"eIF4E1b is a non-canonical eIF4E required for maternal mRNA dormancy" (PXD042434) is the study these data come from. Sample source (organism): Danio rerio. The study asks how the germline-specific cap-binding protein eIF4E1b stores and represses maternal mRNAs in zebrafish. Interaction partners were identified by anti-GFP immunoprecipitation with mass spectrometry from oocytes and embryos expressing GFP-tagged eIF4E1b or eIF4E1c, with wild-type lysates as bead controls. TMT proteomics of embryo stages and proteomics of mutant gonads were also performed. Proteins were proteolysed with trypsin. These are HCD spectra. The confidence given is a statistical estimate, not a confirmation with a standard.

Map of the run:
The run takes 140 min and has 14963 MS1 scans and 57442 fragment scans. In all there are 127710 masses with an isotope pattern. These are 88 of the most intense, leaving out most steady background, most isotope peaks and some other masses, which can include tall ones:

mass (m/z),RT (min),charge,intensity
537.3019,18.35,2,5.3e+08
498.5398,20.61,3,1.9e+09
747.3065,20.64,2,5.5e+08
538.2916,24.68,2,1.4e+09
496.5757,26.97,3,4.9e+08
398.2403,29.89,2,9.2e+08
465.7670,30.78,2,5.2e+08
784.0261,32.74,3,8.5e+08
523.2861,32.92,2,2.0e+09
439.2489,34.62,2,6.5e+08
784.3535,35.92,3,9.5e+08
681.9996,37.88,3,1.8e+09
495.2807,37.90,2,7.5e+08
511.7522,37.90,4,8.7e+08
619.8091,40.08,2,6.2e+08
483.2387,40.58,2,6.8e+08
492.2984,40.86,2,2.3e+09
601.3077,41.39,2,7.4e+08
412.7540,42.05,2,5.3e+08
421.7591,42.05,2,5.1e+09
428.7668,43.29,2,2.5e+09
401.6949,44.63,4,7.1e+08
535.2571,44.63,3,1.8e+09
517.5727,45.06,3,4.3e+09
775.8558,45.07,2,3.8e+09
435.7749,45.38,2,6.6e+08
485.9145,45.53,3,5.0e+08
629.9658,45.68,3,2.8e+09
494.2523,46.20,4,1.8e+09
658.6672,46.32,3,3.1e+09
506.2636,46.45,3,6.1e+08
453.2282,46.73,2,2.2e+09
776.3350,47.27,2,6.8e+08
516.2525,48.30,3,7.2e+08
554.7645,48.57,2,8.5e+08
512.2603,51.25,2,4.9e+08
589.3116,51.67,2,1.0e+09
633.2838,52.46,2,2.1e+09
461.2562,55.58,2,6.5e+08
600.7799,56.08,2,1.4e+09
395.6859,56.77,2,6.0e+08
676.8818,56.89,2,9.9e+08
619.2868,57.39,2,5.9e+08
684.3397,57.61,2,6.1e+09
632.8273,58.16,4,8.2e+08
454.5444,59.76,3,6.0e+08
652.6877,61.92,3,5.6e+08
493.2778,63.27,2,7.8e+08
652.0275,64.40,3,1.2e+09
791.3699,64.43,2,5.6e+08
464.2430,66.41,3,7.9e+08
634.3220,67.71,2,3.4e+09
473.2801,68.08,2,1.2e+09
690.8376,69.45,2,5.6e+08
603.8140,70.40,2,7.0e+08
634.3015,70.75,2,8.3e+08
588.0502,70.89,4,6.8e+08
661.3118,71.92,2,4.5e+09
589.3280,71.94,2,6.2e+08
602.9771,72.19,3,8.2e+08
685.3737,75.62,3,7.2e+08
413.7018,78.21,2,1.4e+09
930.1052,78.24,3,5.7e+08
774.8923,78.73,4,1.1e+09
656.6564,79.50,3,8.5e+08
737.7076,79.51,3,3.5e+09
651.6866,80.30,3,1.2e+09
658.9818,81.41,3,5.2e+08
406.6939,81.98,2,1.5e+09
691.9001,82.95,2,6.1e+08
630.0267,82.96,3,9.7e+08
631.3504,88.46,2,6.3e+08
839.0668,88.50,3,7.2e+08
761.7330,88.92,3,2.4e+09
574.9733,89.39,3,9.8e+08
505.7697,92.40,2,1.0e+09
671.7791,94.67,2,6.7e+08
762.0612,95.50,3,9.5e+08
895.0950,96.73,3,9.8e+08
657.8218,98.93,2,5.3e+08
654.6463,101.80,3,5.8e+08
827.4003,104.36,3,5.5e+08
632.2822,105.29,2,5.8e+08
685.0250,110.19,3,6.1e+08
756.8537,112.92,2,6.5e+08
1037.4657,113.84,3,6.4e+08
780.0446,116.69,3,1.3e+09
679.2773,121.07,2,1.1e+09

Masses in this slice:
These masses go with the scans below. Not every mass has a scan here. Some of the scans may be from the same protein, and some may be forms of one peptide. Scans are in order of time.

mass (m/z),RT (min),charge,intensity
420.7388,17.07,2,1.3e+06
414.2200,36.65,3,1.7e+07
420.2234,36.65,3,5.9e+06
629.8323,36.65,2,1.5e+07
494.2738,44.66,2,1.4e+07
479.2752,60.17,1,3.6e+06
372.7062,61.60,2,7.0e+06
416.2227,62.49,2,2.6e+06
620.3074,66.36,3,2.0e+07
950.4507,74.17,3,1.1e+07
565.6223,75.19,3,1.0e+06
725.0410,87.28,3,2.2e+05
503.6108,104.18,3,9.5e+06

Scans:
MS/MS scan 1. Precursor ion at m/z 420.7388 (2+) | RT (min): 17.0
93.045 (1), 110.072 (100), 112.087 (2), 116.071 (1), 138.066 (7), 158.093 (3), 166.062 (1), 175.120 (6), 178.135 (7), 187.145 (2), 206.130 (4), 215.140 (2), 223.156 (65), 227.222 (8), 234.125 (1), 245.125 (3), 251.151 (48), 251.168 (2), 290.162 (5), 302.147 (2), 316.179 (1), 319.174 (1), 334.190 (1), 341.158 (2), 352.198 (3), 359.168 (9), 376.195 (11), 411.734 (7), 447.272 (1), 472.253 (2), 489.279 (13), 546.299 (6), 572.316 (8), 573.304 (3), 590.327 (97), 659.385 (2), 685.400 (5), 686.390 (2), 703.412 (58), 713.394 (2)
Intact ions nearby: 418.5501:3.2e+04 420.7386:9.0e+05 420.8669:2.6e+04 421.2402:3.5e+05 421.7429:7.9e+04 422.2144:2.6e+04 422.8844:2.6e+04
Peak labels: 175.12 y1, 319.17 y3, 376.20 y4, 489.28 y5, 590.33 y6, 703.41 y7, 251.15 b2, 352.20 b3, 158.09 y1-NH3, 245.13 y2-NH3, 302.15 y3-NH3, 359.17 y4-NH3, 472.25 y5-NH3, 572.32 y6-H2O, 573.30 y6-NH3, 685.40 y7-H2O, 686.39 y7-NH3, 334.19 b3-H2O, 447.27 b4-H2O, 223.16 a2, 411.73 p-H2O++, 187.15 int(LT-CO), 215.14 int(LT), 110.07 imm(H), 112.09 imm(R-NH3)
Best candidate: HLTIGGSR (99%)

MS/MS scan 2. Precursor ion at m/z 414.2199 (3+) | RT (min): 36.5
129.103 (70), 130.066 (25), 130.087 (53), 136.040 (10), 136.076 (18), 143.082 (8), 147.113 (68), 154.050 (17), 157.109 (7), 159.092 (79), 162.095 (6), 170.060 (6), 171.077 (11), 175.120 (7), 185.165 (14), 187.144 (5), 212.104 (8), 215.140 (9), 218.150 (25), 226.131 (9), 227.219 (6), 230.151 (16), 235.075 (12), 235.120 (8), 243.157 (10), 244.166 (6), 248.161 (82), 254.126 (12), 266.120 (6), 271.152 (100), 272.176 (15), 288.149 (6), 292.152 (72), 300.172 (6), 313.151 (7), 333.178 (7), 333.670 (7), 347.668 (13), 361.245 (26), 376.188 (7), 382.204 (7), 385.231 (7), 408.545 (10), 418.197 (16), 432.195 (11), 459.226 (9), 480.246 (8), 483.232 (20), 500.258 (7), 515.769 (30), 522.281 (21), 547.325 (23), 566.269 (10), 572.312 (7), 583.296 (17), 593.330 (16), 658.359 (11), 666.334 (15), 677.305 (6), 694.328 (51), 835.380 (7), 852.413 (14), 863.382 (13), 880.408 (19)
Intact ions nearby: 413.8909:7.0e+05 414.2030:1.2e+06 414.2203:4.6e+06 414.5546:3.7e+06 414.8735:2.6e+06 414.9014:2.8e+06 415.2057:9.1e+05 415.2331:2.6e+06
Peak labels: 147.11 y1, 248.16 y2, 361.25 y3, 547.33 y4, 271.15 b2, 483.23 b4, 566.27 b5, 694.33 b6, 347.67 b6++, 880.41 b7, 129.10 y1-H2O, 130.09 y1-NH3, 230.15 y2-H2O, 658.36 y5-NH3, 254.13 b2-NH3, 677.31 b6-NH3, 863.38 b7-NH3, 432.20 b7-NH3++, 243.16 a2, 666.33 a6, 852.41 a7, 408.55 p-NH3+++, 187.14 int(IT-CO), 212.10 int(NP), 215.14 int(IT), 272.18 int(WI-CO), 300.17 int(WI), 159.09 imm(W)
Best candidate: RNPDT[-18.0106]QWITK (90%)

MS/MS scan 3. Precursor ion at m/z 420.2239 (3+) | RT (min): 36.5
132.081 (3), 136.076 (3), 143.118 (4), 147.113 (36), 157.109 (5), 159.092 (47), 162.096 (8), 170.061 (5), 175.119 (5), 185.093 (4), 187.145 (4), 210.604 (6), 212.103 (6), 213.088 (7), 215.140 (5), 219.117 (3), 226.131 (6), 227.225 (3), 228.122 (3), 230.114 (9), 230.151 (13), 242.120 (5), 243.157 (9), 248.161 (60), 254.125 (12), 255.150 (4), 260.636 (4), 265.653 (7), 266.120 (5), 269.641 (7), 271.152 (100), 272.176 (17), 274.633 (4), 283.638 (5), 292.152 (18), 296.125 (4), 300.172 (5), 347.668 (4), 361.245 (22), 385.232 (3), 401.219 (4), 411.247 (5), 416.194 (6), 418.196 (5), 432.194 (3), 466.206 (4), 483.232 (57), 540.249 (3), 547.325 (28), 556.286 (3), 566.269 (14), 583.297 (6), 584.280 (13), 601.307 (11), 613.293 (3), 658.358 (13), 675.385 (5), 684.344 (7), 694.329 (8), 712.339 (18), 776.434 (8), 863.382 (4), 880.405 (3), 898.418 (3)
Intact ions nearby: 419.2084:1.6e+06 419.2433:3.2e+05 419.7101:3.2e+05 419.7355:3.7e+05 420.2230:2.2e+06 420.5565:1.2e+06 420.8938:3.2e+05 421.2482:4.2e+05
Compared with scan 2, this peptide measures about 18.01 Da heavier. The peaks in common include that scan's b2, b4, y1, y2, y3 and y4. Moved by the same mass: scan 2's b5 to 584.28, b6 to 712.34, b7 to 898.42.
Peak labels: 147.11 y1, 248.16 y2, 361.25 y3, 547.33 y4, 675.39 y5, 776.43 y6, 271.15 b2, 483.23 b4, 242.12 b4++, 584.28 b5, 712.34 b6, 898.42 b7, 230.15 y2-H2O, 265.65 y4-NH3++, 658.36 y5-NH3, 254.13 b2-NH3, 466.21 b4-NH3, 566.27 b5-H2O, 283.64 b5-H2O++, 694.33 b6-H2O, 347.67 b6-H2O++, 880.41 b7-H2O, 243.16 a2, 556.29 a5, 684.34 a6, 185.09 int(PD-CO), 187.15 int(IT-CO), 212.10 int(NP), 213.09 int(PD), 215.14 int(IT), 230.11 int(TQ), 272.18 int(WI-CO), 300.17 int(WI), 401.22 int(WIT), 416.19 int(TQW), 159.09 imm(W)
Best candidate: RNPDTQWITK (99%)

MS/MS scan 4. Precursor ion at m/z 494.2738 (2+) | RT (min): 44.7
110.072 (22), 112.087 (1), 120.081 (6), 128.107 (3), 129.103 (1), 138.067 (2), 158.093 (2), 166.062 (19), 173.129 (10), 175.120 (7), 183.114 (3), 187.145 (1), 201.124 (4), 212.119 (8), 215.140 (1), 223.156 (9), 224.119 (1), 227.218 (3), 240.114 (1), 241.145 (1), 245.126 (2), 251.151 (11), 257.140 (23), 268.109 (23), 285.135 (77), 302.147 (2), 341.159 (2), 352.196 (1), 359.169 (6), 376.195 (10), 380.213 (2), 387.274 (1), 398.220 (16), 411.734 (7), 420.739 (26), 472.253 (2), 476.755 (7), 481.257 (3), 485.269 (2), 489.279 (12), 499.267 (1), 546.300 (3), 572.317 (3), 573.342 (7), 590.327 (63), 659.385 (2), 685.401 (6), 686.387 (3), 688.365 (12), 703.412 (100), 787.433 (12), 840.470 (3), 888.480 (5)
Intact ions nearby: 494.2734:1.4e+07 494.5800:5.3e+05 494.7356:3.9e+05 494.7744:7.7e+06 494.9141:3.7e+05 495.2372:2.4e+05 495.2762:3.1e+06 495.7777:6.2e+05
Compared with scan 1, the neutral mass is about 147.07 Da heavier. Shared peaks include that scan's y1, y4, y5, y6 and y7. Moved by the same mass: scan 1's b2 to 398.22 (b3 here), b3 to 499.27 (b4 here).
Peak labels: 175.12 y1, 376.20 y4, 489.28 y5, 590.33 y6, 703.41 y7, 840.47 y8, 420.74 y8++, 285.14 b2, 398.22 b3, 499.27 b4, 158.09 y1-NH3, 245.13 y2-NH3, 302.15 y3-NH3, 359.17 y4-NH3, 472.25 y5-NH3, 572.32 y6-H2O, 685.40 y7-H2O, 686.39 y7-NH3, 411.73 y8-H2O++, 380.21 b3-H2O, 481.26 b4-H2O, 257.14 a2, 485.27 p-H2O++, 187.15 int(LT-CO), 215.14 int(LT), 223.16 int(HL-CO), 251.15 int(HL), 352.20 int(HLT), 110.07 imm(H), 112.09 imm(R-NH3), 120.08 imm(F)
Best candidate: FHLTIGGSR (99%)

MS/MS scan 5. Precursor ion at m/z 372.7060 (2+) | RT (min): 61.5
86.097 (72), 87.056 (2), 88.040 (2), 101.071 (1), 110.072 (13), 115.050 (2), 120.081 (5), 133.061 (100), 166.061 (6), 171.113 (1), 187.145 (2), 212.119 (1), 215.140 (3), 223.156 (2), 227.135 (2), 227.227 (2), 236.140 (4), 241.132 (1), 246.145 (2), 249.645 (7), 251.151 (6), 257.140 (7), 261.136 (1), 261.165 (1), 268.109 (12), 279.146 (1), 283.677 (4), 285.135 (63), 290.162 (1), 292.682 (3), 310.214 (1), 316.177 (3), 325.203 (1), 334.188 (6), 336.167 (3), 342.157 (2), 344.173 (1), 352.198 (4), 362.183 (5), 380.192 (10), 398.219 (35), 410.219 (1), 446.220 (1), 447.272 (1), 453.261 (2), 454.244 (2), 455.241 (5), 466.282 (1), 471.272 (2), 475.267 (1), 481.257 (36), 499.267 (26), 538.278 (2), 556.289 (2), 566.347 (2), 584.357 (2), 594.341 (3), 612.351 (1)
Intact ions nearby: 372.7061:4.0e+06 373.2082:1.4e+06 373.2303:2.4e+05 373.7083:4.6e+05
Compared with scan 4, this peptide measures about 243.14 Da lighter. The peaks in common include scan 4's b2, b3 and b4. Moved by the same mass: that scan's y4 to 133.06 (y2 here), y5 to 246.15 (y3 here).
Peak labels: 133.06 y2, 246.15 y3, 285.14 b2, 398.22 b3, 499.27 b4, 612.35 b5, 115.05 y2-H2O, 481.26 b4-H2O, 241.13 b4-H2O++, 594.34 b5-H2O, 257.14 a2, 471.27 a4, 584.36 a5, 171.11 int(IG), 187.15 int(LT-CO), 215.14 int(LT), 223.16 int(HL-CO), 251.15 int(HL), 334.19 int(HLT-H2O), 352.20 int(HLT), 86.10 imm(L/I), 110.07 imm(H), 120.08 imm(F)
Best candidate: FHLTIGG (85%) or none of these (15%)

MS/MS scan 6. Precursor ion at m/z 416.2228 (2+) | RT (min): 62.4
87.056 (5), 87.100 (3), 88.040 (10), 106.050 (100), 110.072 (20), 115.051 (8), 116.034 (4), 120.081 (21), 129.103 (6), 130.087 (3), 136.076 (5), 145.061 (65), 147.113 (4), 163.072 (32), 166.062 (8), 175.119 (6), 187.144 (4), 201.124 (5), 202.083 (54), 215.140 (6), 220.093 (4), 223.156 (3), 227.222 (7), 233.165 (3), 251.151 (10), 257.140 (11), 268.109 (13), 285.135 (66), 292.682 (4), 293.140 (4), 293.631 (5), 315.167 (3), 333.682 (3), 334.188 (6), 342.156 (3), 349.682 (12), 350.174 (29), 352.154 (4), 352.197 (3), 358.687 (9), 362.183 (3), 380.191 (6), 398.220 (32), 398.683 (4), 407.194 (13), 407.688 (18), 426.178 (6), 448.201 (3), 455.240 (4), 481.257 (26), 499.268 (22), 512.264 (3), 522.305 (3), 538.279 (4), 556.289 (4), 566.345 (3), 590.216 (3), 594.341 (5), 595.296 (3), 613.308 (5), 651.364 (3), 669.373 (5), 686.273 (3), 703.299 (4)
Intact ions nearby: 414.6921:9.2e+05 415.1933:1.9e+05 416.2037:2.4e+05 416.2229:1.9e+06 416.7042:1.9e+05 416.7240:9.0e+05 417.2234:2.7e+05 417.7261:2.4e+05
Compared with scan 5, this peptide measures about 87.03 Da heavier. Shared peaks include that scan's b2, b3 and b4. Moved by the same mass: scan 5's y2 to 220.09 (y3 here).
Peak labels: 106.05 y1, 163.07 y2, 220.09 y3, 285.14 b2, 398.22 b3, 499.27 b4, 669.37 b6, 88.04 y1-H2O, 145.06 y2-H2O, 202.08 y3-H2O, 315.17 y4-H2O, 333.68 y7-H2O++, 481.26 b4-H2O, 594.34 b5-H2O, 651.36 b6-H2O, 257.14 a2, 87.06 int(GG-CO), 115.05 int(GG), 187.14 int(LT-CO), 215.14 int(LT), 223.16 int(HL-CO), 251.15 int(HL), 334.19 int(HLT-H2O), 352.20 int(HLT), 110.07 imm(H), 120.08 imm(F)
Best candidate: FHLTIGGS (99%)

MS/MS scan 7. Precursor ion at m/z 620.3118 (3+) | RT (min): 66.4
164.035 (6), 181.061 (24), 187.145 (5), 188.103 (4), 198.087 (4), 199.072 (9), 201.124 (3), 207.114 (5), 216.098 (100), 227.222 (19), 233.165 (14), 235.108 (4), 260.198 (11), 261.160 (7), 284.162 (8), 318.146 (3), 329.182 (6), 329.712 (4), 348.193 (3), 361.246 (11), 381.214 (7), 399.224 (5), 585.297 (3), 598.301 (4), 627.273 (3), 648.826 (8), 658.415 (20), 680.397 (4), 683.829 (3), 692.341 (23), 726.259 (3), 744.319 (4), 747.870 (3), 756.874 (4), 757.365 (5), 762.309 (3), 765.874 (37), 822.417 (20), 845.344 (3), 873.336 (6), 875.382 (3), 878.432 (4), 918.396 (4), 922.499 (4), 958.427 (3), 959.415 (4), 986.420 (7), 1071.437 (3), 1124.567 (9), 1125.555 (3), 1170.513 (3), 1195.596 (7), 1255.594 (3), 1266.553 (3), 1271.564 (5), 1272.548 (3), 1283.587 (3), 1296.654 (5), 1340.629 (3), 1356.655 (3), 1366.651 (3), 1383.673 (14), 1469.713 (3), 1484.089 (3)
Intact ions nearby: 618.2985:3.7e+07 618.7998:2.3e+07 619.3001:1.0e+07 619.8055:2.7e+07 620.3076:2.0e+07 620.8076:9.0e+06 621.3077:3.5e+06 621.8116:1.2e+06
Peak labels: 1195.60 y11, 598.30 y11++, 1296.65 y12, 648.83 y12++, 1383.67 y13, 692.34 y13++, 765.87 y14++, 822.42 y15++, 216.10 b2, 329.18 b3, 1366.65 y13-NH3, 683.83 y13-NH3++, 757.37 y14-NH3++, 198.09 b2-H2O, 199.07 b2-NH3, 188.10 a2, 201.12 int(SI), 207.11 int(FS-CO), 233.17 int(IF-CO), 235.11 int(FS), 261.16 int(IF), 348.19 int(SIF)
Best candidate: QSIFSTSTTNTTRSTAR (85%) or none of these (15%)

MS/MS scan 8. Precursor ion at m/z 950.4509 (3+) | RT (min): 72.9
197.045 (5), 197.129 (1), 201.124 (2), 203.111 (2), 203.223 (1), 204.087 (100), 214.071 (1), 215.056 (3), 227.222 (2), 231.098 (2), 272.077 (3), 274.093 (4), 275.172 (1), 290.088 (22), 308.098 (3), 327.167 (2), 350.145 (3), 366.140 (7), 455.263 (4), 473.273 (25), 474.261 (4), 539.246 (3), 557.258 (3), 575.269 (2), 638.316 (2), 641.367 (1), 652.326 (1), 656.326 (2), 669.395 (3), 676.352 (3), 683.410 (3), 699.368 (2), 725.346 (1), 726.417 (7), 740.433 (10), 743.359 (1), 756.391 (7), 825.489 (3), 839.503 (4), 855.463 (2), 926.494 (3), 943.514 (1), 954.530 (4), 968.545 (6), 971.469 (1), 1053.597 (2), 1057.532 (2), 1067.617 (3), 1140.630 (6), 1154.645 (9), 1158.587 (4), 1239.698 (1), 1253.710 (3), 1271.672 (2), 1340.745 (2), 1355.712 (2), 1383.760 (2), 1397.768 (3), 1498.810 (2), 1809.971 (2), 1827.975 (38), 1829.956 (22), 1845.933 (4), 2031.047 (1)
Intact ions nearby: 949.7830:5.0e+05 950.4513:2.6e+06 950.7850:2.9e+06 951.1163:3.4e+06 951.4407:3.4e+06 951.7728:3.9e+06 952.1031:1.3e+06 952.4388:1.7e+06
Peak labels: no assignments
Best candidate: no confident match

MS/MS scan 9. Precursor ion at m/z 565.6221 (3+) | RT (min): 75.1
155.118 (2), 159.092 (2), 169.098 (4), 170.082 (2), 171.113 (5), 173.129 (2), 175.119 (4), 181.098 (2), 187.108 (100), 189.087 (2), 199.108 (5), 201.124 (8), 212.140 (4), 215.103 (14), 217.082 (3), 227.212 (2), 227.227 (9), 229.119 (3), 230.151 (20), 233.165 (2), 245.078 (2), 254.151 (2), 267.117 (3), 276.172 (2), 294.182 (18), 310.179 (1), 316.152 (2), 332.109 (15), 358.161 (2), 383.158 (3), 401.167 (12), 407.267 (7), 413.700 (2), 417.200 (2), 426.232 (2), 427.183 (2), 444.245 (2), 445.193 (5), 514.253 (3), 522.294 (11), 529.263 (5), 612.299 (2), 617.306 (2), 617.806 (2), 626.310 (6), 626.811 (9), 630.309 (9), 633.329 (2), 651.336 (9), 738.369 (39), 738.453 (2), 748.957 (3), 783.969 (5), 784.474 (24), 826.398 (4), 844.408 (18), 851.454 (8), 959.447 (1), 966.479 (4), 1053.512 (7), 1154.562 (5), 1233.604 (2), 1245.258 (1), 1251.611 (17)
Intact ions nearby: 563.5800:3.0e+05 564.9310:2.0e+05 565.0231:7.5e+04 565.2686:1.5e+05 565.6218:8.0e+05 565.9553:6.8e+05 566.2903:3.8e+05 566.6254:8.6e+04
Peak labels: 294.18 y2, 407.27 y3, 522.29 y4, 651.34 y5, 738.37 y6, 851.45 y7, 426.23 y7++, 966.48 y8, 1053.51 y9, 1154.56 y10, 1251.61 y11, 626.31 y11++, 215.10 b2, 316.15 b3, 444.25 b4, 844.41 b8, 276.17 y2-H2O, 633.33 y5-H2O, 1233.60 y11-H2O, 617.31 y11-H2O++, 826.40 b8-H2O, 413.70 b8-H2O++, 514.25 b10-NH3++, 187.11 a2, 171.11 int(PT-CO), 173.13 int(VT-CO), 181.10 int(PT-H2O), 189.09 int(TS), 199.11 int(PT), 201.12 int(VT), 212.14 int(TK-H2O), 217.08 int(SE), 229.12 int(DL), 230.15 int(TK), 245.08 int(ED), 332.11 int(SED), 358.16 int(EDL), 401.17 int(PTSD), 417.20 int(TSDL), 445.19 int(DLSE), 617.81 y11-H2O++ iso1, 626.81 y11++ iso1
Best candidate: DVTKPTSDLSEDLFK (99%)

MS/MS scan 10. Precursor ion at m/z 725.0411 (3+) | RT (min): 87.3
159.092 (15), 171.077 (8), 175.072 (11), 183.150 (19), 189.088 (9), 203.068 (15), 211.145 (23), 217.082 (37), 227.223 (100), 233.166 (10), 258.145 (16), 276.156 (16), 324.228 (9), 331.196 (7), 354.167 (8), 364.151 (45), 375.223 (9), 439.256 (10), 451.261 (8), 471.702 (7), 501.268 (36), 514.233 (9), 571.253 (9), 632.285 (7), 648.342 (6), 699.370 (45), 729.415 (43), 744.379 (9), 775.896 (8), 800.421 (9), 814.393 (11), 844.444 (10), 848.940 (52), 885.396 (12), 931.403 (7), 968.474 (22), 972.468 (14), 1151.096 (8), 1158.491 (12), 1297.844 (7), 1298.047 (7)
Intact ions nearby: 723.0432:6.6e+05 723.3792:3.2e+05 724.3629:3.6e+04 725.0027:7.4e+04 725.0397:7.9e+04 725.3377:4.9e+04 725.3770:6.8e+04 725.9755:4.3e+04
Peak labels: 276.16 y2, 375.22 y3, 729.42 y7, 844.44 y8, 800.42 y15++, 848.94 y16++, 217.08 b2, 364.15 b3, 258.15 y2-H2O, 189.09 a2, 324.23 int(IPL), 439.26 int(PLLD)
Best candidate: TDFIPLLDNDGKDPGTVVEK (90%)

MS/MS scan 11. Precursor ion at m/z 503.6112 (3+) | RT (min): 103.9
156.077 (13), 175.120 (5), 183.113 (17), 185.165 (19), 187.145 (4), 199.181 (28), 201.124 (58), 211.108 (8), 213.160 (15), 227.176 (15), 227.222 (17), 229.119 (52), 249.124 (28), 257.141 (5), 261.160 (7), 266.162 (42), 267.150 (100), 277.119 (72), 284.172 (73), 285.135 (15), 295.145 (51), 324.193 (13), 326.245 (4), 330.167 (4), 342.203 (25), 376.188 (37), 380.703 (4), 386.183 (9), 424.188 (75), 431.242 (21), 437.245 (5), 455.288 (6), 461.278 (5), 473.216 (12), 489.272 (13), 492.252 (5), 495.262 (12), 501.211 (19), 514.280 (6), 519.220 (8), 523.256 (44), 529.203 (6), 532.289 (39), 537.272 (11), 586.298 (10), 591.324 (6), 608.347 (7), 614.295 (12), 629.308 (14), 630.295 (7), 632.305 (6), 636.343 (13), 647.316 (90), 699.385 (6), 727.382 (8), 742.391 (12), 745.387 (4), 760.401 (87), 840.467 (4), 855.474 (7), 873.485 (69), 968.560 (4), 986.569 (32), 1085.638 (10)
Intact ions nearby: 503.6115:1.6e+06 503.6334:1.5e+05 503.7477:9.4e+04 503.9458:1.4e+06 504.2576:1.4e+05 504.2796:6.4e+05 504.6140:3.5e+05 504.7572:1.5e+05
Peak labels: 284.17 y2, 431.24 y3, 532.29 y4, 647.32 y5, 760.40 y6, 380.70 y6++, 873.49 y7, 437.25 y7++, 986.57 y8, 1085.64 y9, 295.15 b2, 424.19 b3, 523.26 b4, 636.34 b5, 266.16 y2-H2O, 514.28 y4-H2O, 629.31 y5-H2O, 630.30 y5-NH3, 742.39 y6-H2O, 855.47 y7-H2O, 968.56 y8-H2O, 267.15 a2, 495.26 a4, 608.35 a5, 185.17 int(VI-CO), 199.18 int(IL-CO), 201.12 int(EV-CO), 211.11 int(EV-H2O), 213.16 int(VI), 227.18 int(IL), 229.12 int(EV), 249.12 int(TF), 257.14 int(FH-CO), 277.12 int(FE), 285.14 int(FH), 324.19 int(EVI-H2O), 326.25 int(VIL), 330.17 int(IDT), 342.20 int(EVI), 376.19 int(FEV), 386.18 int(TFH), 455.29 int(EVIL), 489.27 int(FEVI), 501.21 int(DTFH)
Best candidate: FFEVILIDTFHK (99%)

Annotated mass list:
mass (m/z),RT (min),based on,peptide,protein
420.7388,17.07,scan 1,HLTIGGSR,rpl15
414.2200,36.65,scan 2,RNPDT[-18.0106]QWITK,rpl15
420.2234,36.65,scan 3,RNPDTQWITK,rpl15
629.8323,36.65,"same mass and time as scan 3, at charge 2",RNPDTQWITK,rpl15
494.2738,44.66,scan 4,FHLTIGGSR,rpl15
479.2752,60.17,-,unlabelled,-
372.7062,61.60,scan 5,FHLTIGG,rpl15
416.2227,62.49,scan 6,FHLTIGGS,rpl15
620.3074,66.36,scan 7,QSIFSTSTTNTTRSTAR,Uncharacterized protein isoform X1 (A0AC58ISR3)
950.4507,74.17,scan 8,unlabelled,-
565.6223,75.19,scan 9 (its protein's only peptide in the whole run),DVTKPTSDLSEDLFK,rtf1 (rests on one peptide)
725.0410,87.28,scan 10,TDFIPLLDNDGKDPGTVVEK,Uncharacterized protein isoform X1 (A0AC58ISR3)
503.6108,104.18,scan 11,FFEVILIDTFHK,rpl15

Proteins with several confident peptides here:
- Scans 1, 2, 3, 4, 5, 6 and 11: 6 peptides of Ribosomal protein L15 (rpl15, Q6DHS3). These scans cover residues 129-140, 144-153 and 180-188 of its 204 residues.
- Scans 7 and 10: 2 peptides of Uncharacterized protein isoform X1 (LOC100001114, A0AC58ISR3). These scans cover residues 46-65 and 987-1003 of its 1237 residues.